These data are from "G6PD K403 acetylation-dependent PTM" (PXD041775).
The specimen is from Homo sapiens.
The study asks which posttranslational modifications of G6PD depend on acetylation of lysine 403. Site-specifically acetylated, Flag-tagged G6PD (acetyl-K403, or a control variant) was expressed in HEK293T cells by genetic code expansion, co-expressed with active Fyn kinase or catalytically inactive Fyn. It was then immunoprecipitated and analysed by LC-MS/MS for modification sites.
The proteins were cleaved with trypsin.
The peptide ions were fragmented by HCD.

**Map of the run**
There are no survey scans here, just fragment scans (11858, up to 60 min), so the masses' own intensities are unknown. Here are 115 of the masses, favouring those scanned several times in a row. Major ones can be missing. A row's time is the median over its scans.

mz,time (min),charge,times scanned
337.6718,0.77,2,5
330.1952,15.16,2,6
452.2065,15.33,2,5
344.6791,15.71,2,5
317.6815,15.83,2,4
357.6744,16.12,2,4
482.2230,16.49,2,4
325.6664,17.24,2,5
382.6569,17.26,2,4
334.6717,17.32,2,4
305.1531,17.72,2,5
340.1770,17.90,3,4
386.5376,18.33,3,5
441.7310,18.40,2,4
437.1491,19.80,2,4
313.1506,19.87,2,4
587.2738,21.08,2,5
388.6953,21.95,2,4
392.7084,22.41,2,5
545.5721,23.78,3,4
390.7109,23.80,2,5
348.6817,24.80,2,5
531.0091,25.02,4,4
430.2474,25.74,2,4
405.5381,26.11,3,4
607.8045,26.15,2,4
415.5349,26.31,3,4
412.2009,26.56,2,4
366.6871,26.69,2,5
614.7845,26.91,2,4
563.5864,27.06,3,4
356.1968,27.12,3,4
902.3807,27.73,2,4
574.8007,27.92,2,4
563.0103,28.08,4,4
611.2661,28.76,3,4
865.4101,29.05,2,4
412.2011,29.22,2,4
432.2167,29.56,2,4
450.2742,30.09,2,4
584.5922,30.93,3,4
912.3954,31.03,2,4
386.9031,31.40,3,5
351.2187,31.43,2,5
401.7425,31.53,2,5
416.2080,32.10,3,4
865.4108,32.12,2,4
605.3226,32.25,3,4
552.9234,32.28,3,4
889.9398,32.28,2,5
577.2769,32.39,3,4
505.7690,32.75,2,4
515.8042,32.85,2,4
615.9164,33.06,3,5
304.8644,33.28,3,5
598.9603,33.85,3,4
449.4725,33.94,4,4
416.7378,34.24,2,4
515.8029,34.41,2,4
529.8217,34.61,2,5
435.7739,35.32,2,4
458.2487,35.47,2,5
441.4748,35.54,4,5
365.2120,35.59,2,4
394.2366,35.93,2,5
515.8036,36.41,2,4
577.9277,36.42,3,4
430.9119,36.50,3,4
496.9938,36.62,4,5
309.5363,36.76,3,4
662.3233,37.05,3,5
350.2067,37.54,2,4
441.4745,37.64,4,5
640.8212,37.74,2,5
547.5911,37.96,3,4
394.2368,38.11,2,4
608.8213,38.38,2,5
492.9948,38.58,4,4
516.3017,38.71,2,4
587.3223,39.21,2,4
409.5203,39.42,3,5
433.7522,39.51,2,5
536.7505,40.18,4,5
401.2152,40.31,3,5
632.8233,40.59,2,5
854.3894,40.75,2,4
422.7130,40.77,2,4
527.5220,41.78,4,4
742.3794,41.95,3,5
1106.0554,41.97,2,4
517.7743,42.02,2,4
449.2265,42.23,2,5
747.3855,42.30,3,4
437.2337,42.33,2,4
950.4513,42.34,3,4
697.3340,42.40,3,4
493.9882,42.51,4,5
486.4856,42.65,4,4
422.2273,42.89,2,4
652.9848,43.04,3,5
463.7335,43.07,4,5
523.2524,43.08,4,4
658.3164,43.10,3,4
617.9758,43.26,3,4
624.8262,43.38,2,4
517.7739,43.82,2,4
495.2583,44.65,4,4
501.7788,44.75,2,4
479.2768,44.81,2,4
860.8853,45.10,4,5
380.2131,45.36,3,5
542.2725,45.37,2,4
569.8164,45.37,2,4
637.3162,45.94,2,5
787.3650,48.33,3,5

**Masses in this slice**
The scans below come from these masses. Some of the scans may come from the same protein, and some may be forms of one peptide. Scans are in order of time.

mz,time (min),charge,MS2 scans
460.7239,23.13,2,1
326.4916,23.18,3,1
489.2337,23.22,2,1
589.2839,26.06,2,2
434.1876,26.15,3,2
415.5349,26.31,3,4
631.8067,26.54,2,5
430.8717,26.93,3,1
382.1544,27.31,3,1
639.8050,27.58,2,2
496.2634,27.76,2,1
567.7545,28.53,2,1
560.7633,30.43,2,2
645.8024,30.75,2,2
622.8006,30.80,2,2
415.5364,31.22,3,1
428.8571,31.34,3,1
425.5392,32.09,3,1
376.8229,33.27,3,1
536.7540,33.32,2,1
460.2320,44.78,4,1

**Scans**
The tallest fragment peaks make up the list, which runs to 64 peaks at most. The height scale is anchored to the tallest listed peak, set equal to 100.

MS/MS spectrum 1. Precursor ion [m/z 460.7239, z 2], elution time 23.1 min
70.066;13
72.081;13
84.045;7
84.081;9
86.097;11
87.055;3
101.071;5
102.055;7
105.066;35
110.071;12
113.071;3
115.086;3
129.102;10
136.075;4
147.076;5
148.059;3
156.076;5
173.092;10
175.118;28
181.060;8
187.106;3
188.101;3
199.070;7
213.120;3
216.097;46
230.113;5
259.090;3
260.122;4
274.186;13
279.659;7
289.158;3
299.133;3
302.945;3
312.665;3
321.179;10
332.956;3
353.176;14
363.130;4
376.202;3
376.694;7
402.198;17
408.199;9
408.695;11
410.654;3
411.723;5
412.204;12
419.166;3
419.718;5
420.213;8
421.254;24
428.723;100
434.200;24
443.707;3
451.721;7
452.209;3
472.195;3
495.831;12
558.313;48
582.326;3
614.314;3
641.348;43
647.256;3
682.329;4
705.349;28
Interpretation: SQM[Oxidation]HFVR
Estimated probability: 98%
Also possible: none
Source protein: Glucose-6-phosphate 1-dehydrogenase (G6PD, P11413)
Peak assignments: Imm-V (72.081), Imm-Q-NH3 (84.045), Imm-Q (101.071), Imm-H (110.071), y1 (175.118), a2 (188.101), b2-NH3 (199.070), b2 (216.097), y2 (274.186), y4²⁺ (279.659), b3-CH4SO (299.133), y5-CH4SO²⁺ (321.179), y5²⁺ (353.176), b3 (363.130), y6-NH3²⁺ (408.695), y3 (421.254), prec-CH4SO²⁺ (428.723), prec-H2O²⁺ (451.721), prec-NH3²⁺ (452.209), y4 (558.313), y5-CH4SO (641.348), b5 (647.256), b6-CH4SO (682.329), y5 (705.349)

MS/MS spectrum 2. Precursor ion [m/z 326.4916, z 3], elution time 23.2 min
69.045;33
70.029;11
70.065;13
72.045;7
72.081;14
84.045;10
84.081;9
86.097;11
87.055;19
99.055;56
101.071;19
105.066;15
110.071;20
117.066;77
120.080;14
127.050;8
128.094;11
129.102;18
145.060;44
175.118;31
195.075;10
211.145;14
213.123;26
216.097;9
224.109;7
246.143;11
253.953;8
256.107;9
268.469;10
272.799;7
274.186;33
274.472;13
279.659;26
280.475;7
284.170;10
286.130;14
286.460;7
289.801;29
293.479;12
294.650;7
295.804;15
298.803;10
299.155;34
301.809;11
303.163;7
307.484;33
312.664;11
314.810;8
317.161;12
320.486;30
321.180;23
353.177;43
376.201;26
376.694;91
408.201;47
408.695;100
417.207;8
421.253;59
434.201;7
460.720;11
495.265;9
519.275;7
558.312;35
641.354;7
Against scan 1, the neutral mass is about 57.02 Da heavier. The peaks in common include that scan's y1, y2, y3, y4, y4²⁺ and y5²⁺.
Interpretation: GSQM[Oxidation]HFVR
Estimated probability: 99%
Also possible: none
Source protein: Glucose-6-phosphate 1-dehydrogenase (G6PD, P11413)
Peak assignments: Imm-V (72.081), Imm-Q-NH3 (84.045), Imm-Q (101.071), Imm-H (110.071), a2 (117.066), Imm-F (120.080), b2-H2O (127.050), b2 (145.060), y1 (175.118), SQ internal (216.097), y2 (274.186), y4²⁺ (279.659), y7³⁺ (307.484), prec-H2O³⁺ (320.486), y5-CH4SO²⁺ (321.180), y5²⁺ (353.177), y6-NH3²⁺ (408.695), y6²⁺ (417.207), y3 (421.253), y7²⁺ (460.720), y4 (558.312)

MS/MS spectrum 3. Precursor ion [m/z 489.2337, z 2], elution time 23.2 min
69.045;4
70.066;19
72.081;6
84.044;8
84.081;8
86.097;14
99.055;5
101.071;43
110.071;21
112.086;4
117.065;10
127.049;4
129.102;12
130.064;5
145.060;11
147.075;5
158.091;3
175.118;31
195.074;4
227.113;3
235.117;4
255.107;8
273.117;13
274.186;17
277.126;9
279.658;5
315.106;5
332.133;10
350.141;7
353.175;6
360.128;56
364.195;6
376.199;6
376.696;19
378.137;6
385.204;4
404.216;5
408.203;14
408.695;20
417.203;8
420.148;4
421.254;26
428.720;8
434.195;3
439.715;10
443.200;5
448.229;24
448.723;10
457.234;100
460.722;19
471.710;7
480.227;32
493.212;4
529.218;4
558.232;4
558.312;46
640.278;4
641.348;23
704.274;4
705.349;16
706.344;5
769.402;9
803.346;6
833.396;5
Same neutral mass as scan 2, in a different charge state and at about the same time. The peaks in common include scan 2's y1, y2, y3, y4, y4²⁺, y5²⁺, y6²⁺ and y7²⁺.
Interpretation: GSQM[Oxidation]HFVR
Estimated probability: 99%
Also possible: none
Source protein: Glucose-6-phosphate 1-dehydrogenase (G6PD, P11413)
Peak assignments: Imm-V (72.081), Imm-Q-NH3 (84.044), Imm-Q (101.071), Imm-H (110.071), Imm-R-NH3 (112.086), a2 (117.065), b2-H2O (127.049), b2 (145.060), y1-NH3 (158.091), y1 (175.118), b3-H2O (255.107), b3 (273.117), y2 (274.186), y4²⁺ (279.658), y5²⁺ (353.175), y6-CH4SO²⁺ (385.204), y6-NH3²⁺ (408.695), y6²⁺ (417.203), b4 (420.148), y3 (421.254), y7-CH4SO²⁺ (428.720), prec-CH4SO²⁺ (457.234), y7²⁺ (460.722), prec-H2O²⁺ (480.227), b5-CH4SO (493.212), y4 (558.312), b6-CH4SO (640.278), y5-CH4SO (641.348), b6 (704.274), y5 (705.349), y6-CH4SO (769.402), b7 (803.346), y6 (833.396)

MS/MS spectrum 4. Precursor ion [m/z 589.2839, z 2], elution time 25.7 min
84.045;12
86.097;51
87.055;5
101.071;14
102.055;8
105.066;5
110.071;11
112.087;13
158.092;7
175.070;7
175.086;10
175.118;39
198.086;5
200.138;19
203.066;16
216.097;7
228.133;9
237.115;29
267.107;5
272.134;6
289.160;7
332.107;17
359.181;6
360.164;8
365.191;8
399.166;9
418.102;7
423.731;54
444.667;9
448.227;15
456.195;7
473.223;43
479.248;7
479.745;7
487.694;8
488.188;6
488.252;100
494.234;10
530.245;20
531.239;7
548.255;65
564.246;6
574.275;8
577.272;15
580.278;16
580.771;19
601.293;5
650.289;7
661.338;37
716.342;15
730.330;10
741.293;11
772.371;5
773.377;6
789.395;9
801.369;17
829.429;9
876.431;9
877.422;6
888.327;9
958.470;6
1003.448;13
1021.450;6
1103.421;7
Interpretation: SDELREAW[Oxidation]R
Estimated probability: 90%
Also possible: none
Source protein: Glucose-6-phosphate 1-dehydrogenase (G6PD, P11413)
Peak assignments: Imm-E-H2O (84.045), Imm-L/I (86.097), Imm-E (102.055), Imm-R-NH3 (112.087), y1-NH3 (158.092), a2 (175.070), y1 (175.118), b2 (203.066), b3 (332.107), y2-H2O (359.181), y2-NH3 (360.164), y6²⁺ (423.731), y3 (448.227), y7-H2O²⁺ (479.248), y7-NH3²⁺ (479.745), y7²⁺ (488.252), y4 (577.272), prec-H2O²⁺ (580.278), prec-NH3²⁺ (580.771), b5 (601.293), y5-NH3 (716.342), b6 (730.330), a7 (773.377), b7 (801.369), y6-NH3 (829.429), y7-NH3 (958.470), b8 (1003.448)

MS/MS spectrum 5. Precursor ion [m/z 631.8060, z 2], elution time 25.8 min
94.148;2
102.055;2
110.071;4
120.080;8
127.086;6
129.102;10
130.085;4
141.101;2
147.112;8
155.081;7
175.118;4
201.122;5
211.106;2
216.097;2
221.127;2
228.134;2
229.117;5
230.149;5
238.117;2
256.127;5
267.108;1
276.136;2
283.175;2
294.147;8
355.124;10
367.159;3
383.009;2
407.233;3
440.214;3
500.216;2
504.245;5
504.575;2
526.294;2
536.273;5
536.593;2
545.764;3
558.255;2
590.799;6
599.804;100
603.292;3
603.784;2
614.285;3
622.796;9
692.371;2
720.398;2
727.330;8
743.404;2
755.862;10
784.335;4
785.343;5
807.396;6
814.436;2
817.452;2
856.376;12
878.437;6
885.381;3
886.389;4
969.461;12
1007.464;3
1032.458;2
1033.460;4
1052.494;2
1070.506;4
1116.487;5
Interpretation: RGPTEADELM[Oxidation]K
Estimated probability: 70%
Also possible: none
Source protein: Glucose-6-phosphate 1-dehydrogenase (G6PD, P11413), if the peptide is right
Peak assignments: Imm-E (102.055), y1-H2O (129.102), y1-NH3 (130.085), y1 (147.112), y2-CH4SO (230.149), GPT-H2O internal (238.117), GPT internal (256.127), y2-H2O (276.136), y2 (294.147), y3 (407.233), y4 (536.273), prec-CH4SO²⁺ (599.804), prec-H2O²⁺ (622.796), b7 (727.330), b8 (856.376), b9 (969.461), y9-NH3 (1032.458), b10-CH4SO (1052.494), b10 (1116.487)

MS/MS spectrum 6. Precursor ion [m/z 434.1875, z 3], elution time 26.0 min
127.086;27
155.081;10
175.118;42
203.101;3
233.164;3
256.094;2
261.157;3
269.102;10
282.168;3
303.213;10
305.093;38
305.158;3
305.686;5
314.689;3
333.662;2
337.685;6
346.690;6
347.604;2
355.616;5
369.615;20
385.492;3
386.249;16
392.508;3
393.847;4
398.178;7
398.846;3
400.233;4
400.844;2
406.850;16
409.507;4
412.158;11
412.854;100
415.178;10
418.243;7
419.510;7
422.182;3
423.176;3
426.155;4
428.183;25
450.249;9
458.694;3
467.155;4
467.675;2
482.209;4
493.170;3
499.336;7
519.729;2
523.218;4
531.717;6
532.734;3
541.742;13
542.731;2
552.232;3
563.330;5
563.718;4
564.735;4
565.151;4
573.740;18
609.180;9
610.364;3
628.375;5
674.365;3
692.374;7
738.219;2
Interpretation: GPTEADELM[Oxidation]KR with a calcium ion in place of two protons (+37.947 Da); the site is not settled
Estimated probability: 90%
Also possible: none
Source protein: Glucose-6-phosphate 1-dehydrogenase (G6PD, P11413)
Peak assignments: a2 (127.086), b2 (155.081), y1 (175.118), y4²⁺ (282.168), y2 (303.213), y5-CH4SO²⁺ (314.689), y5-H2O²⁺ (337.685), y5²⁺ (346.690), y3-CH4SO (386.249), prec-CH4SO³⁺ (412.854), y10³⁺ (415.178), y6²⁺ (423.176), prec-H2O³⁺ (428.183), y3 (450.249), y7²⁺ (458.694), y4-CH4SO (499.336), y8²⁺ (523.218), y9-CH4SO²⁺ (541.742), y4 (563.330), b10²⁺ (563.718), y9-H2O²⁺ (564.735), y9²⁺ (573.740), b6 (609.180), y5-CH4SO (628.375), y5-H2O (674.365), y5 (692.374), b7 (738.219)

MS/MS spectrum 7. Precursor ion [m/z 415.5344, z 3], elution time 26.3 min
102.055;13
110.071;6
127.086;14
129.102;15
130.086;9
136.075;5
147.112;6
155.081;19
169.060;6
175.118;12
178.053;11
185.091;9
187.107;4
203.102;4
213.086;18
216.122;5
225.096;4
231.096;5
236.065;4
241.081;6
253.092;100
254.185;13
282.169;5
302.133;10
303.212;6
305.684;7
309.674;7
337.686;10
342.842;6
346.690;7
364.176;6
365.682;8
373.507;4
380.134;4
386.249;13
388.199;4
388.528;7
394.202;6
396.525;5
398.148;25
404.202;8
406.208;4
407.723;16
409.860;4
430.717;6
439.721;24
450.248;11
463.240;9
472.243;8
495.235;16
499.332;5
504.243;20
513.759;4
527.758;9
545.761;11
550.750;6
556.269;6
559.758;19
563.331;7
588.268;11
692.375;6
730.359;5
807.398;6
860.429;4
Compared with scan 6, this peptide measures about 55.96 Da lighter. The peaks in common include that scan's b2, y1, y2, y3, y4, y4²⁺, y5 and y5²⁺. Shifted by that mass, divided by the ion's charge: scan 6's y9²⁺ to 545.761, y10³⁺ to 396.525.
Interpretation: GPT[Dehydrated]EADELM[Oxidation]KR
Estimated probability: 55%
Also possible: GPTE[Dehydrated]ADELM[Oxidation]KR (30%)
Source protein: Glucose-6-phosphate 1-dehydrogenase (G6PD, P11413)
Peak assignments, taking the likeliest candidate: Imm-E (102.055), a2 (127.086), b2 (155.081), y1 (175.118), y4²⁺ (282.169), y2 (303.212), y5-H2O²⁺ (337.686), y5²⁺ (346.690), y9³⁺ (364.176), y3-CH4SO (386.249), prec-CH4SO³⁺ (394.202), y10³⁺ (396.525), y6²⁺ (404.202), y7-CH4SO²⁺ (407.723), prec-NH3³⁺ (409.860), y7-H2O²⁺ (430.717), y7²⁺ (439.721), y3 (450.248), y8-CH4SO²⁺ (472.243), y8-H2O²⁺ (495.235), y4-CH4SO (499.332), y8²⁺ (504.243), y9-CH4SO²⁺ (513.759), y9²⁺ (545.761), y4 (563.331), y5 (692.375), y6 (807.398), y7-H2O (860.429)

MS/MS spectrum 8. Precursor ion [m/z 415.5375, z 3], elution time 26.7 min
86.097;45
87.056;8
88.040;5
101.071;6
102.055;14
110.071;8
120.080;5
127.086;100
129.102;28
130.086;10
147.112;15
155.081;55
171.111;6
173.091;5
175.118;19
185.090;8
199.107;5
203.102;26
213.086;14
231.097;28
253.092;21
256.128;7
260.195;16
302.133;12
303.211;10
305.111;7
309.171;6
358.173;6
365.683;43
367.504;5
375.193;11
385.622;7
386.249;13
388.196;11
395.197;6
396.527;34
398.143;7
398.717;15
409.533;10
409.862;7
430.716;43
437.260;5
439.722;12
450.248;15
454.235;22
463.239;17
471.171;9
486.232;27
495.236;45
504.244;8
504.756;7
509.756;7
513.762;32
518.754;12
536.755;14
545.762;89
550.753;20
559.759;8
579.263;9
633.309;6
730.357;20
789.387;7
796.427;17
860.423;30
Against scan 6, this peptide measures about 55.95 Da lighter. Recurring here: scan 6's b2, y1, y2 and y3. Moved by the same mass, divided by the ion's charge: scan 6's y6²⁺ to 395.197, y7²⁺ to 430.716, y8²⁺ to 495.236, y9²⁺ to 545.762, y10³⁺ to 396.527.
Interpretation: GPTEAD[Dehydrated]ELM[Oxidation]KR
Estimated probability: 60%
Also possible: GPTEADE[Dehydrated]LM[Oxidation]KR (25%)
Source protein: Glucose-6-phosphate 1-dehydrogenase (G6PD, P11413)
Peak assignments, taking the likeliest candidate: Imm-L/I (86.097), Imm-E (102.055), a2 (127.086), b2 (155.081), PT-CO internal (171.111), y1 (175.118), PT internal (199.107), TE-CO internal (203.102), TE-H2O internal (213.086), TE internal (231.097), b3 (256.128), TEA internal (302.133), y2 (303.211), y3-CH4SO (386.249), y6²⁺ (395.197), y10³⁺ (396.527), y7-CH4SO²⁺ (398.717), prec-H2O³⁺ (409.533), prec-NH3³⁺ (409.862), y7²⁺ (430.716), y3 (450.248), y8-CH4SO²⁺ (463.239), y8-H2O²⁺ (486.232), y8²⁺ (495.236), y9-CH4SO²⁺ (513.762), y9-H2O²⁺ (536.755), y9²⁺ (545.762), y6 (789.387), y7-CH4SO (796.427), y7 (860.423)

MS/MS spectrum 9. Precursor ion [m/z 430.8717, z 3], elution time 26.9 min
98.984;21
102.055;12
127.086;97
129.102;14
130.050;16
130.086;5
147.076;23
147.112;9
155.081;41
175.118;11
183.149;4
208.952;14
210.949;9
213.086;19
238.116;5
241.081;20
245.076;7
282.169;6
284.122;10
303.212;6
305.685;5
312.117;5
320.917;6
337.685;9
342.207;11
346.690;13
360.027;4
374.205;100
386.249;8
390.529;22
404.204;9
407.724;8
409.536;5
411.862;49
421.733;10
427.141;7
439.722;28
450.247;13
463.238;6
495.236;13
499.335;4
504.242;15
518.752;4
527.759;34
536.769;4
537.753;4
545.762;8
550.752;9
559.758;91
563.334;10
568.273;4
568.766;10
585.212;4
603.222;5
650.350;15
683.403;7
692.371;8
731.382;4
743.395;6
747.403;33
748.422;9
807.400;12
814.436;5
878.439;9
Compared with scan 6, the neutral mass is about 9.95 Da lighter. Shared peaks include scan 6's b2, y1, y2, y3, y4, y4²⁺, y5 and y5²⁺. Shifted by that mass, divided by the ion's charge: scan 6's y9²⁺ to 568.766, y10³⁺ to 411.862.
Interpretation: GPT[Formyl]EADELM[Oxidation]KR
Estimated probability: 85%
Also possible: none
Source protein: Glucose-6-phosphate 1-dehydrogenase (G6PD, P11413)
Peak assignments: Imm-E (102.055), a2 (127.086), b2 (155.081), y1 (175.118), DE internal (245.076), y4²⁺ (282.169), b3 (284.122), y2 (303.212), y5-H2O²⁺ (337.685), y5²⁺ (346.690), y3-CH4SO (386.249), y6²⁺ (404.204), y7-CH4SO²⁺ (407.724), prec-CH4SO³⁺ (409.536), y10³⁺ (411.862), y7²⁺ (439.722), y3 (450.247), y8-H2O²⁺ (495.236), y4-CH4SO (499.335), y8²⁺ (504.242), y9-CH4SO²⁺ (536.769), y9-H2O²⁺ (559.758), y4 (563.334), y9²⁺ (568.766), y5 (692.371), y6 (807.400), y7-CH4SO (814.436), y7 (878.439)

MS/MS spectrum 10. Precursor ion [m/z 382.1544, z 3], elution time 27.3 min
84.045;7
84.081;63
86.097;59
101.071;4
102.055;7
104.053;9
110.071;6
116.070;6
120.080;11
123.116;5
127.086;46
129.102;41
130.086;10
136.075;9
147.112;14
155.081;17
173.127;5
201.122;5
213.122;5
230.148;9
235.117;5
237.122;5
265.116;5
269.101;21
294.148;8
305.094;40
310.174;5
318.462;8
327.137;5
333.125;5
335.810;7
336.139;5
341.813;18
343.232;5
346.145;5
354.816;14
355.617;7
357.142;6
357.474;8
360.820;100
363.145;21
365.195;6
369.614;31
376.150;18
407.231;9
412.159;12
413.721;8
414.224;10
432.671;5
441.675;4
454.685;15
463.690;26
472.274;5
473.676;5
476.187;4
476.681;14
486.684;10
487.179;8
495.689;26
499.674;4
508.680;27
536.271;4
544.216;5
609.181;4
Against scan 6, the neutral mass is about 156.10 Da lighter. The peaks in common include that scan's b2 and b6. Moved by the same mass, divided by the ion's charge: scan 6's y2 to 147.112 (y1 here), y3 to 294.148 (y2 here), y4 to 407.231 (y3 here), y5 to 536.271 (y4 here), y9²⁺ to 495.689 (y8²⁺ here).
Interpretation: GPTEADELM[Oxidation]K + a calcium ion in place of two protons (+37.947 Da) (site open)
Estimated probability: 90%
Also possible: none
Source protein: Glucose-6-phosphate 1-dehydrogenase (G6PD, P11413)
Peak assignments: Imm-E-H2O (84.045), Imm-K-NH3 (84.081), Imm-L/I (86.097), Imm-E (102.055), Imm-M (104.053), a2 (127.086), y1-H2O (129.102), y1-NH3 (130.086), y1 (147.112), b2 (155.081), y2-CH4SO (230.148), y2 (294.148), y3-CH4SO (343.232), prec-CH4SO³⁺ (360.820), y9³⁺ (363.145), prec-H2O³⁺ (376.150), y3 (407.231), y8-CH4SO²⁺ (463.690), y4-CH4SO (472.274), y8-H2O²⁺ (486.684), y8-NH3²⁺ (487.179), y8²⁺ (495.689), y4 (536.271), y9²⁺ (544.216), b6 (609.181)

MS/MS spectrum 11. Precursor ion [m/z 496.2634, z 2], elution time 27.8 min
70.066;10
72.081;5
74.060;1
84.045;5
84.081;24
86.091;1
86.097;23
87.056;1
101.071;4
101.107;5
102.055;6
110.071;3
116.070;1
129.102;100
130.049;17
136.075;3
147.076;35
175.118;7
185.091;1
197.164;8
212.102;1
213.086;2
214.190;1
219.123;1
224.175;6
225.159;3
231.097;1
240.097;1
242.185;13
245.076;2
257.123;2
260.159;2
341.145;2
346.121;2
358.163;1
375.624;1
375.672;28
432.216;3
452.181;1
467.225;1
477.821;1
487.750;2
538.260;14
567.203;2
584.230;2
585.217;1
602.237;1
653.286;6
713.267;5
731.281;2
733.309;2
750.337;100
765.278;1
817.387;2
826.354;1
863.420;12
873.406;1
Interpretation: KLPDAYER
Estimated probability: 99%
Also possible: none
Source protein: Glucose-6-phosphate 1-dehydrogenase (G6PD, P11413)
Peak assignments: Imm-P (70.066), Imm-E-H2O (84.045), Imm-K-NH3 (84.081), Imm-L/I (86.097), a1 (101.107), Imm-E (102.055), Imm-Y (136.075), y1 (175.118), PD-CO internal (185.091), PD internal (213.086), a2 (214.190), b4-NH3²⁺ (219.123), b2-H2O (224.175), b2-NH3 (225.159), b2 (242.185), y6²⁺ (375.672), y7²⁺ (432.216), y3 (467.225), prec-NH3²⁺ (487.750), y4 (538.260), y5 (653.286), y6-NH3 (733.309), y6 (750.337), y7 (863.420)

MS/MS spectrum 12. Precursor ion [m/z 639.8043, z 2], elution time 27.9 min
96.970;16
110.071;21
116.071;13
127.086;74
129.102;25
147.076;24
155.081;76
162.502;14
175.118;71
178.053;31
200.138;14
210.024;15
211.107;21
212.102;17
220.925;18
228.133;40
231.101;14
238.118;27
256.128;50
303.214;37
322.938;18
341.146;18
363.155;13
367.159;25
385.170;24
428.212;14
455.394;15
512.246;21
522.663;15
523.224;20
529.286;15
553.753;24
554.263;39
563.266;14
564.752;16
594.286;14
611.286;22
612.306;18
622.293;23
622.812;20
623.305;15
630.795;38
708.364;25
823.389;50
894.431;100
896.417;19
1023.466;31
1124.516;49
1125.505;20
Against scan 9, this peptide measures about 12.00 Da lighter. Shared peaks include that scan's b2, y1 and y2.
Interpretation: GPTEADELM[Dioxidation]KR
Estimated probability: 85%
Also possible: none
Source protein: Glucose-6-phosphate 1-dehydrogenase (G6PD, P11413)
Peak assignments: a2 (127.086), b2 (155.081), y1 (175.118), a3 (228.133), b3-H2O (238.118), b3 (256.128), y2 (303.214), b4-H2O (367.159), b4 (385.170), y8²⁺ (512.246), y9-H2O²⁺ (553.753), y9-NH3²⁺ (554.263), y10²⁺ (611.286), prec-H2O²⁺ (630.795), y5 (708.364), y6 (823.389), y7 (894.431), y8 (1023.466), y9 (1124.516)

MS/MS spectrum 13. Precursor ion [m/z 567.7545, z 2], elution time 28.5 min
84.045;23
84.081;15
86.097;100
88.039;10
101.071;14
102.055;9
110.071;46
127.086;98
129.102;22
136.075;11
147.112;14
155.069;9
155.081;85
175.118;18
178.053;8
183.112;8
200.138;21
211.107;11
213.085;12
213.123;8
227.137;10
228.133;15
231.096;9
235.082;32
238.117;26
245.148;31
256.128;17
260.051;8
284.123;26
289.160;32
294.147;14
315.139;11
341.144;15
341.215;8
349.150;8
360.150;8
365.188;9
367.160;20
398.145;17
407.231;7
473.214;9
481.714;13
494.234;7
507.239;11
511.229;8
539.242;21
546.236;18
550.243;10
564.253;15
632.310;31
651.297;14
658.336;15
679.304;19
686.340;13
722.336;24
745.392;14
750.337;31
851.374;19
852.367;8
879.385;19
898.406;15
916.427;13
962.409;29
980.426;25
Relative to scan 9, this peptide measures about 156.10 Da lighter. The peaks in common include scan 9's b2 and b3. Shifted by that mass: scan 9's y2 to 147.112 (y1 here), y3 to 294.147 (y2 here), y4 to 407.231 (y3 here), y6 to 651.297 (y5 here), y7 to 722.336 (y6 here).
Interpretation: GPT[Formyl]EADELM[Oxidation]K
Estimated probability: 65%
Also possible: none
Source protein: Glucose-6-phosphate 1-dehydrogenase (G6PD, P11413), if the peptide is right
Peak assignments: Imm-E-H2O (84.045), Imm-K-NH3 (84.081), Imm-L/I (86.097), Imm-D (88.039), Imm-E (102.055), a2 (127.086), y1-H2O (129.102), y1 (147.112), b2 (155.081), a3 (256.128), b3 (284.123), y2 (294.147), y3 (407.231), y8-H2O²⁺ (481.714), y9-CH4SO²⁺ (507.239), y9²⁺ (539.242), y5 (651.297), y6-CH4SO (658.336), y6 (722.336), y7 (851.374), y8-CH4SO (916.427), y8-H2O (962.409), y8 (980.426)

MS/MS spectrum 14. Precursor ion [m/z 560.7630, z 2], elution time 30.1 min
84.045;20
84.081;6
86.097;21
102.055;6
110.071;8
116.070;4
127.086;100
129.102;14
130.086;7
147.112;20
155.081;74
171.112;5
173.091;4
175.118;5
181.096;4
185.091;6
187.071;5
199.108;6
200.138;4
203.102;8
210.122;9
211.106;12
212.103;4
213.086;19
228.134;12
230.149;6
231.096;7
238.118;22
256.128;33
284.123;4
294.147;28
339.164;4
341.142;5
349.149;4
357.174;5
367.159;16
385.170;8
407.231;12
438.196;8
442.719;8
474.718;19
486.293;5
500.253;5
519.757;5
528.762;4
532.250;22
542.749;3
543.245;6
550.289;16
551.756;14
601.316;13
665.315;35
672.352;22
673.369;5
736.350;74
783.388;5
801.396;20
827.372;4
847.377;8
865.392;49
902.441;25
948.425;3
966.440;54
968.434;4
Against scan 10, the neutral mass is about 23.93 Da lighter. The peaks in common include scan 10's b2, y1, y2 and y3. Moved by the same mass, divided by the ion's charge: that scan's y9²⁺ to 532.250.
Interpretation: GPTEADE[Methyl]LM[Oxidation]K
Estimated probability: 90%
Also possible: none
Source protein: Glucose-6-phosphate 1-dehydrogenase (G6PD, P11413)
Peak assignments: Imm-E-H2O (84.045), Imm-K-NH3 (84.081), Imm-L/I (86.097), Imm-E (102.055), a2 (127.086), y1-H2O (129.102), y1-NH3 (130.086), y1 (147.112), b2 (155.081), PT-CO internal (171.112), PT-H2O internal (181.096), AD internal (187.071), PT internal (199.108), TE-CO internal (203.102), TE-H2O internal (213.086), a3 (228.134), y2-CH4SO (230.149), TE internal (231.096), b3-H2O (238.118), b3 (256.128), y2 (294.147), a4 (357.174), b4-H2O (367.159), b4 (385.170), y3 (407.231), b5-H2O (438.196), y8-H2O²⁺ (474.718), y4-CH4SO (486.293), y9-CH4SO²⁺ (500.253), prec-CH4SO²⁺ (528.762), y9²⁺ (532.250), y4 (550.289), prec-H2O²⁺ (551.756), y5-CH4SO (601.316), y5 (665.315), y6-CH4SO (672.352), y6 (736.350), y7-CH4SO (801.396), b8 (827.372), y7-H2O (847.377), y7 (865.392), y8-CH4SO (902.441), y8-H2O (948.425), y8 (966.440)

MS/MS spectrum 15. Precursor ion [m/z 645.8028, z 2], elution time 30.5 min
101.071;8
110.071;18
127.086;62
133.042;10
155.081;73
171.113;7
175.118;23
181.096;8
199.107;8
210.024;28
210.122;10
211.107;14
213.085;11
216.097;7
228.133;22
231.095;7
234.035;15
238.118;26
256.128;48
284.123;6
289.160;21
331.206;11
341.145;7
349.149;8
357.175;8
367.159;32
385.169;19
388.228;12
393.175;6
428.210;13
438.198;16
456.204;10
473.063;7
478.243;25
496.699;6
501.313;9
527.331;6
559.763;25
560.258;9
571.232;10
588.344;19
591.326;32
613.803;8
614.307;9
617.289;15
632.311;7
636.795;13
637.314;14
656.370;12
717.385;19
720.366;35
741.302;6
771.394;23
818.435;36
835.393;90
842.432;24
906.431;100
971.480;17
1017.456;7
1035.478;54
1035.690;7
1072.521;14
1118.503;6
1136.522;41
Relative to scan 12, this peptide measures about 12.00 Da heavier. Shared peaks include that scan's b2, b3, b4 and y1. Moved by the same mass: scan 12's y5 to 720.366, y6 to 835.393, y7 to 906.431, y8 to 1035.478, y9 to 1136.522.
Interpretation: GPTEADELM[Oxidation]K[Formyl]R
Estimated probability: 90%
Also possible: none
Source protein: Glucose-6-phosphate 1-dehydrogenase (G6PD, P11413)
Peak assignments: a2 (127.086), b2 (155.081), PT-CO internal (171.113), y1 (175.118), PT-H2O internal (181.096), PT internal (199.107), TE-H2O internal (213.085), a3 (228.133), TE internal (231.095), b3-H2O (238.118), b3 (256.128), y2 (331.206), a4 (357.175), b4-H2O (367.159), b4 (385.169), a5 (428.210), b5-H2O (438.198), b5 (456.204), y3 (478.243), y4-CH4SO (527.331), y9-H2O²⁺ (559.763), b6 (571.232), y4 (591.326), prec-CH4SO²⁺ (613.803), prec-CH4SO²⁺ M+1 (614.307), y10²⁺ (617.289), prec-H2O²⁺ (636.795), y5-CH4SO (656.370), y5 (720.366), y6-CH4SO (771.394), y6 (835.393), y7-CH4SO (842.432), y7 (906.431), y8-CH4SO (971.480), y8-H2O (1017.456), y8 (1035.478), y9-CH4SO (1072.521), y9-H2O (1118.503), y9 (1136.522)

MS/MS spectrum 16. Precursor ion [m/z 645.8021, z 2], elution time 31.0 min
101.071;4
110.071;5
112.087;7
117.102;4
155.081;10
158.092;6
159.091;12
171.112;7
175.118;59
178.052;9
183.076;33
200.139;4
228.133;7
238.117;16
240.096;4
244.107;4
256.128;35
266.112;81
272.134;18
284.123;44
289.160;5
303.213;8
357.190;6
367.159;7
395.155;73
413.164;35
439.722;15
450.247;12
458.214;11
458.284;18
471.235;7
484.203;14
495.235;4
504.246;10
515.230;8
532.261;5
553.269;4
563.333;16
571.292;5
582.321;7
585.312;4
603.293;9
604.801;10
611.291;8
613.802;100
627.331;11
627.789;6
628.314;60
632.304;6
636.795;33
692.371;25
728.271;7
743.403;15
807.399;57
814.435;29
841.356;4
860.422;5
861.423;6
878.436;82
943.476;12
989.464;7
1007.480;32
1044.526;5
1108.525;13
Same neutral mass as scan 9, at another charge, but 4 min later. A modification may sit on another residue here, which would move the fragments between the two sites. Shared peaks include that scan's y2, y3, y4, y5, y6, y7, y7²⁺ and y8²⁺.
Interpretation: [Formyl]-GPTEADELM[Oxidation]KR
Estimated probability: 90%
Also possible: none
Source protein: Glucose-6-phosphate 1-dehydrogenase (G6PD, P11413)
Peak assignments: Imm-R-NH3 (112.087), a2 (155.081), y1-NH3 (158.092), y1 (175.118), b2 (183.076), a3 (256.128), b3-H2O (266.112), b3 (284.123), y2 (303.213), b4-H2O (395.155), b4 (413.164), y7²⁺ (439.722), y3 (450.247), b5 (484.203), y8-H2O²⁺ (495.235), y8²⁺ (504.246), y4 (563.333), y10-CH4SO²⁺ (571.292), y10²⁺ (603.293), prec-CH4SO²⁺ (613.802), prec-H2O²⁺ (636.795), y5 (692.371), b7 (728.271), y6-CH4SO (743.403), y6 (807.399), y7-CH4SO (814.435), b8 (841.356), y7-H2O (860.422), y7-H2O M+1 (861.423), y7 (878.436), y8-CH4SO (943.476), y8-H2O (989.464), y8 (1007.480), y9-CH4SO (1044.526), y9 (1108.525)

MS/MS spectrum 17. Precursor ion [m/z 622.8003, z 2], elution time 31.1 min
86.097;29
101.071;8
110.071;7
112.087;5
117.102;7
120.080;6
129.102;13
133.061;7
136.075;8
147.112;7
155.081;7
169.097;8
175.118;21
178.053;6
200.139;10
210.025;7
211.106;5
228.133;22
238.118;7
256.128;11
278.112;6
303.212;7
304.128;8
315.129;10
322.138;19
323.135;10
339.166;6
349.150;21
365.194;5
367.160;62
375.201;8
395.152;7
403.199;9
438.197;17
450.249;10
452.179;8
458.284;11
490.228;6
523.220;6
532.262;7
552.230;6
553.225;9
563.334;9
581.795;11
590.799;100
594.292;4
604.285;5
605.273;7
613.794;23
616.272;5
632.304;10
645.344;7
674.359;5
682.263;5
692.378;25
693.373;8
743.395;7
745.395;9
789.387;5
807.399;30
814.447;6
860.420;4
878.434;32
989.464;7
Compared with scan 16, the neutral mass is about 46.00 Da lighter. Recurring here: scan 16's y1, y2, y3, y4, y5, y6 and y7. Moved by the same mass: that scan's b4 to 367.160, b5 to 438.197, b7 to 682.263.
Interpretation: GPTE[Dehydrated]ADELM[Oxidation]KR
Estimated probability: 85%
Also possible: none
Source protein: Glucose-6-phosphate 1-dehydrogenase (G6PD, P11413)
Peak assignments: Imm-L/I (86.097), Imm-R-NH3 (112.087), b2 (155.081), y1 (175.118), a3 (228.133), b3-H2O (238.118), b3 (256.128), y2 (303.212), a4 (339.166), b4-H2O (349.150), b4 (367.160), b5 (438.197), y3 (450.249), b6 (553.225), y4 (563.334), prec-CH4SO²⁺ (590.799), y10²⁺ (594.292), prec-H2O²⁺ (613.794), y5-H2O (674.359), b7 (682.263), y5 (692.378), y6-H2O (789.387), y6 (807.399), y7-H2O (860.420), y7 (878.434), y8 (989.464)

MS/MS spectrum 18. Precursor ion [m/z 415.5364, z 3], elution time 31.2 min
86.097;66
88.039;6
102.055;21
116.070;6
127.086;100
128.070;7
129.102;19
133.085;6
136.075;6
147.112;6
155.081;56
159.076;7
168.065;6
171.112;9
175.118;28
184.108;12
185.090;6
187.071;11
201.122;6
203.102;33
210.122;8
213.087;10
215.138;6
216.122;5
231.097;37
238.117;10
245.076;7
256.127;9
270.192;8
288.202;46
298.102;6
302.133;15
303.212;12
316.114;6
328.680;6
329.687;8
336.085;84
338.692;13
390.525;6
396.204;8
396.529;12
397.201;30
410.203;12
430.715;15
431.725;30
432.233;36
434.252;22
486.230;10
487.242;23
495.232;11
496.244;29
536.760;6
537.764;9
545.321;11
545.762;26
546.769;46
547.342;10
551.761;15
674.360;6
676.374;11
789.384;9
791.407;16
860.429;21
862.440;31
Interpretation: GPTEAD[Dehydrated]ELM[Oxidation]KR
Estimated probability: 40%
Also possible: GPTEADE[Dehydrated]LM[Oxidation]KR (40%)
Source protein: Glucose-6-phosphate 1-dehydrogenase (G6PD, P11413), if the peptide is right
Peak assignments, taking the likeliest candidate: Imm-L/I (86.097), Imm-E (102.055), a2 (127.086), b2 (155.081), y1 (175.118), b3-H2O (238.117), b3 (256.127), EAD[Dehydrated] internal (298.102), TEA internal (302.133), y2 (303.212), y10³⁺ (396.529), y7²⁺ (430.715), y3-H2O (432.233), y8-H2O²⁺ (486.230), y8²⁺ (495.232), y9-H2O²⁺ (536.760), y4-H2O (545.321), y9²⁺ (545.762), y5-H2O (674.360), y6 (789.384), y7 (860.429)

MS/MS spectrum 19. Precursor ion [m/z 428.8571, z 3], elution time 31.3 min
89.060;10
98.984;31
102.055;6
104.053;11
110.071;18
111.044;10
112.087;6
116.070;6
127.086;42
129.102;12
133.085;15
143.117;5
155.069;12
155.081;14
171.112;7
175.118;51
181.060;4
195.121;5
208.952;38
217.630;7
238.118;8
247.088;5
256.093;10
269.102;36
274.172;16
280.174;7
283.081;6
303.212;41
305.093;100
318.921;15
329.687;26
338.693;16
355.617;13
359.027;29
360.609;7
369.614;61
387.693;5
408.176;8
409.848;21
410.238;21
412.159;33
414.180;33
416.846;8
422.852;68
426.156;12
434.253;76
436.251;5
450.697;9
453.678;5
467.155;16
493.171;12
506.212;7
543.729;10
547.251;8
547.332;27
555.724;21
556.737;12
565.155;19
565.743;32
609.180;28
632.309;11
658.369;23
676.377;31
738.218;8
Against scan 6, this peptide measures about 15.99 Da lighter. The peaks in common include scan 6's b2, b6, b7, y1 and y2. Shifted by that mass, divided by the ion's charge: that scan's b10²⁺ to 555.724, y3 to 434.253, y4 to 547.332, y4²⁺ to 274.172, y5 to 676.377.
Interpretation: GPTEADELMKR, carrying a calcium ion in place of two protons (+37.947 Da) at an undetermined site
Estimated probability: 90%
Also possible: none
Source protein: Glucose-6-phosphate 1-dehydrogenase (G6PD, P11413)
Peak assignments: Imm-E (102.055), Imm-M (104.053), Imm-R-NH3 (112.087), a2 (127.086), b2 (155.081), y1 (175.118), y3²⁺ (217.630), b3-H2O (238.118), y4²⁺ (274.172), y2 (303.212), y5-H2O²⁺ (329.687), y5²⁺ (338.693), y10³⁺ (409.848), prec-H2O³⁺ (422.852), y3 (434.253), y7²⁺ (450.697), y8-H2O²⁺ (506.212), y4 (547.332), b10²⁺ (555.724), y9-H2O²⁺ (556.737), y9²⁺ (565.743), b6 (609.180), y5-H2O (658.369), y5 (676.377), b7 (738.218)

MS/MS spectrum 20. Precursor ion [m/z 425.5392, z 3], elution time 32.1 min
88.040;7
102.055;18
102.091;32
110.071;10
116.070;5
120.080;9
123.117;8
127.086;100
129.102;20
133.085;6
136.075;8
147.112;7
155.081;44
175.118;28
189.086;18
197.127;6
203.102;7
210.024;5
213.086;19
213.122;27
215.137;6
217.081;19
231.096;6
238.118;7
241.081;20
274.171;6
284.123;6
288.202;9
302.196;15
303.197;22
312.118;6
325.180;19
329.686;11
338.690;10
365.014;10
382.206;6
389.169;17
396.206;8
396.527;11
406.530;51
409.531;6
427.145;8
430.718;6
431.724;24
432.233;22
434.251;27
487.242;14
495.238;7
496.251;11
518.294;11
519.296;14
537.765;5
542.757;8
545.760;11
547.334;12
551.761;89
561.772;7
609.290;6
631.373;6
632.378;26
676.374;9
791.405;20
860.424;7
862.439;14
Against scan 16, the neutral mass is about 15.99 Da lighter. The peaks in common include that scan's b3 and y1. Moved by the same mass: that scan's y3 to 434.251, y4 to 547.334, y5 to 676.374, y6 to 791.405, y7 to 862.439.
Interpretation: GPT[Formyl]EADELMKR
Estimated probability: 80%
Also possible: [Formyl]-GPTEADELMKR (10%)
Source protein: Glucose-6-phosphate 1-dehydrogenase (G6PD, P11413)
Peak assignments, taking the likeliest candidate: Imm-D (88.040), Imm-E (102.055), a2 (127.086), b2 (155.081), y1 (175.118), y4²⁺ (274.171), b3 (284.123), y5-H2O²⁺ (329.686), y5²⁺ (338.690), y6²⁺ (396.206), y10³⁺ (406.530), y7²⁺ (431.724), y3 (434.251), y8-H2O²⁺ (487.242), y8²⁺ (496.251), y4 (547.334), y9-H2O²⁺ (551.761), y10²⁺ (609.290), y5 (676.374), y6 (791.405), y7 (862.439)

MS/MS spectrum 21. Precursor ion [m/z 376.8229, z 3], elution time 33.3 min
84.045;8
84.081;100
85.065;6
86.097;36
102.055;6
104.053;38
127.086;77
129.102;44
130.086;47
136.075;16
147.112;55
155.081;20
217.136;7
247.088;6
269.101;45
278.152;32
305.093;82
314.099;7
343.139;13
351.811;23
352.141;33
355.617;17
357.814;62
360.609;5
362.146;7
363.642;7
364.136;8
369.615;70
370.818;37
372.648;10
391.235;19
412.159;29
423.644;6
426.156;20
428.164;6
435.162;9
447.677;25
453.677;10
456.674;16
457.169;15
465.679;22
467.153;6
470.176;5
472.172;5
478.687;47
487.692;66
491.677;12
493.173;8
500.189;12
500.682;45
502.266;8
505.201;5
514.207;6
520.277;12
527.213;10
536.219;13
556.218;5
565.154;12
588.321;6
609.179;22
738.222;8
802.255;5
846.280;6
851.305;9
Relative to scan 10, the neutral mass is about 15.99 Da lighter. Shared peaks include that scan's b2, b6 and y1. Shifted by that mass, divided by the ion's charge: scan 10's y2 to 278.152, y3 to 391.235, y4 to 520.277, y8²⁺ to 487.692, y9²⁺ to 536.219.
Interpretation: GPTEADELMK and a calcium ion in place of two protons (+37.947 Da), position not fixed by the fragments
Estimated probability: 90%
Also possible: none
Source protein: Glucose-6-phosphate 1-dehydrogenase (G6PD, P11413)
Peak assignments: Imm-E-H2O (84.045), Imm-K-NH3 (84.081), Imm-L/I (86.097), Imm-E (102.055), Imm-M (104.053), a2 (127.086), y1-H2O (129.102), y1-NH3 (130.086), y1 (147.112), b2 (155.081), y2 (278.152), y9³⁺ (357.814), y6-H2O²⁺ (363.642), y6-NH3²⁺ (364.136), prec-H2O³⁺ (370.818), y6²⁺ (372.648), y3 (391.235), y7-H2O²⁺ (428.164), y8-H2O²⁺ (478.687), y8²⁺ (487.692), y4-H2O (502.266), y4 (520.277), y9-H2O²⁺ (527.213), y9²⁺ (536.219), b6 (609.179), b7 (738.222), b8 (851.305)

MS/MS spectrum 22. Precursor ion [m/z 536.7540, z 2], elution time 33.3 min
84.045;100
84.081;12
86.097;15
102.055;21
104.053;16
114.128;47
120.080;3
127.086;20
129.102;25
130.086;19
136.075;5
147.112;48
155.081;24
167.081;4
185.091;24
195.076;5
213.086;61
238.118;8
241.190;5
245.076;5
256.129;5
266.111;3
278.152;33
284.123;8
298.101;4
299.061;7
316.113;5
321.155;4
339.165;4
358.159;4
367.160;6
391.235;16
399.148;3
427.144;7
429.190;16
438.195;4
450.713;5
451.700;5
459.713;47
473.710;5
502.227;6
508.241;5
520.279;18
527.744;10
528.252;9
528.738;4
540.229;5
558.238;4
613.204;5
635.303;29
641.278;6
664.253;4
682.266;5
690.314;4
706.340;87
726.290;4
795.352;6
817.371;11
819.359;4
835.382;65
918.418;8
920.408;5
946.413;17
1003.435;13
Compared with scan 21, this peptide measures about 55.95 Da lighter. The peaks in common include scan 21's b2, y1, y2, y3 and y4. Moved by the same mass, divided by the ion's charge: that scan's b7 to 682.266, b8 to 795.352, y8²⁺ to 459.713, y9²⁺ to 508.241.
Interpretation: GPT[Dehydrated]EADELMK
Estimated probability: 70%
Also possible: GPTE[Dehydrated]ADELMK (20%)
Source protein: Glucose-6-phosphate 1-dehydrogenase (G6PD, P11413)
Peak assignments, taking the likeliest candidate: Imm-E-H2O (84.045), Imm-K-NH3 (84.081), Imm-L/I (86.097), Imm-E (102.055), Imm-M (104.053), a2 (127.086), y1-H2O (129.102), y1-NH3 (130.086), y1 (147.112), b2 (155.081), T[Dehydrated]E-CO internal (185.091), T[Dehydrated]E-H2O internal (195.076), T[Dehydrated]E internal (213.086), b3 (238.118), DE internal (245.076), T[Dehydrated]EA-H2O internal (266.111), y2 (278.152), T[Dehydrated]EA internal (284.123), EAD-H2O internal (298.101), EAD internal (316.113), a4 (339.165), DEL internal (358.159), b4 (367.160), y3 (391.235), T[Dehydrated]EAD internal (399.148), b5 (438.195), y8-H2O²⁺ (450.713), y8²⁺ (459.713), y9²⁺ (508.241), y4 (520.279), prec-H2O²⁺ (527.744), y5 (635.303), b7-H2O (664.253), b7 (682.266), y6 (706.340), b8 (795.352), y7-H2O (817.371), y7 (835.382), y8 (918.418)

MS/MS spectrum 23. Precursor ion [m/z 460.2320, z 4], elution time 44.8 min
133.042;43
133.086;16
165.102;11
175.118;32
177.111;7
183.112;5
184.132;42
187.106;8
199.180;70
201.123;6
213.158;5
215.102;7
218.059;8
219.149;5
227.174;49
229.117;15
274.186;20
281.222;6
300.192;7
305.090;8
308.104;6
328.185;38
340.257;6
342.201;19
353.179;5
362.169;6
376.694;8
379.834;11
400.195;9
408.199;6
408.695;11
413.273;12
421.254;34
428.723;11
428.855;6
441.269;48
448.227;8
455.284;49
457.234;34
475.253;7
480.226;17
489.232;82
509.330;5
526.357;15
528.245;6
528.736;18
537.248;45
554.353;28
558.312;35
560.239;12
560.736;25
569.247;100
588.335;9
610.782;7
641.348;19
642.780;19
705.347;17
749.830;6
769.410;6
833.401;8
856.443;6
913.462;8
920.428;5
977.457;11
Against scan 2, the neutral mass is about 860.45 Da heavier. Recurring here: scan 2's y1, y2, y3, y4 and y5²⁺.
Interpretation: LILDVFC[Carbamidomethyl]GSQM[Oxidation]HFVR
Estimated probability: 99%
Also possible: none
Source protein: Glucose-6-phosphate 1-dehydrogenase (G6PD, P11413)
Peak assignments: Imm-C(cam) (133.042), y1 (175.118), DV-CO internal (187.106), a2 (199.180), LD-CO internal (201.123), DV internal (215.102), C[Carbamidomethyl]G internal (218.059), b2 (227.174), LD internal (229.117), y2 (274.186), C[Carbamidomethyl]GS internal (305.090), FC[Carbamidomethyl] internal (308.104), LDV internal (328.185), b3 (340.257), ILD internal (342.201), y5²⁺ (353.179), DVF internal (362.169), y9³⁺ (379.834), y6-NH3²⁺ (408.695), y3 (421.254), y10³⁺ (428.855), ILDV internal (441.269), b4 (455.284), y8-CH4SO²⁺ (457.234), LDVF internal (475.253), y8-H2O²⁺ (480.226), y8²⁺ (489.232), a5 (526.357), y9-CH4SO²⁺ (537.248), b5 (554.353), y4 (558.312), y9-H2O²⁺ (560.239), y9-NH3²⁺ (560.736), y9²⁺ (569.247), y10-CH4SO²⁺ (610.782), y5-CH4SO (641.348), y10²⁺ (642.780), y5 (705.347), y12²⁺ (749.830), y6-CH4SO (769.410), y6 (833.401), y7-CH4SO (856.443), y8-CH4SO (913.462), y7 (920.428), y8 (977.457)

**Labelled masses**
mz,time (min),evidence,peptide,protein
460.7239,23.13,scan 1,SQM[Oxidation]HFVR,G6PD
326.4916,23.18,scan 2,GSQM[Oxidation]HFVR,G6PD
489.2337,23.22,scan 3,GSQM[Oxidation]HFVR,G6PD
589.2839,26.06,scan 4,SDELREAW[Oxidation]R,G6PD
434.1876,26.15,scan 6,"GPTEADELM[Oxidation]KR, carrying a calcium ion in place of two protons (+37.947 Da) at an undetermined site",G6PD
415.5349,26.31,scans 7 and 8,GPTEAD[Dehydrated]ELM[Oxidation]KR (site uncertain),G6PD
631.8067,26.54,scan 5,RGPTEADELM[Oxidation]K (uncertain),"G6PD, if the peptide is right"
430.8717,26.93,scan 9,GPT[Formyl]EADELM[Oxidation]KR,G6PD
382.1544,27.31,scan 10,"GPTEADELM[Oxidation]K, carrying a calcium ion in place of two protons (+37.947 Da) at an undetermined site",G6PD
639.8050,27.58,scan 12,GPTEADELM[Dioxidation]KR,G6PD
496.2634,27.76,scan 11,KLPDAYER,G6PD
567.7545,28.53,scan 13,GPT[Formyl]EADELM[Oxidation]K (uncertain),"G6PD, if the peptide is right"
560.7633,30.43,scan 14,GPTEADE[Methyl]LM[Oxidation]K,G6PD
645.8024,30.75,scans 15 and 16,GPTEADELM[Oxidation]K[Formyl]R,G6PD
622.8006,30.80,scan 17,GPTE[Dehydrated]ADELM[Oxidation]KR,G6PD
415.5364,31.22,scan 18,GPTEAD[Dehydrated]ELM[Oxidation]KR (only a guess),"G6PD, if the peptide is right"
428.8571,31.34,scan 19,GPTEADELMKR with a calcium ion in place of two protons (+37.947 Da); the site is not settled,G6PD
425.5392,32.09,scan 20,GPT[Formyl]EADELMKR (site uncertain),G6PD
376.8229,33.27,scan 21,"GPTEADELMK plus a calcium ion in place of two protons (+37.947 Da), site not determined",G6PD
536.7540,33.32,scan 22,GPT[Dehydrated]EADELMK (site uncertain),G6PD
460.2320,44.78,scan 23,LILDVFC[Carbamidomethyl]GSQM[Oxidation]HFVR,G6PD

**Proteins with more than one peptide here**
- Scans 1, 2, 3, 4, 6, 7, 8, 9, 10, 11, 12, 14, 15, 16, 17, 19, 20, 21, 22 and 23: 7 peptides of Glucose-6-phosphate 1-dehydrogenase (G6PD, P11413). These scans cover residues 432-463 and 488-498 of its 515 residues. Scans 5, 13 and 18 may belong here too.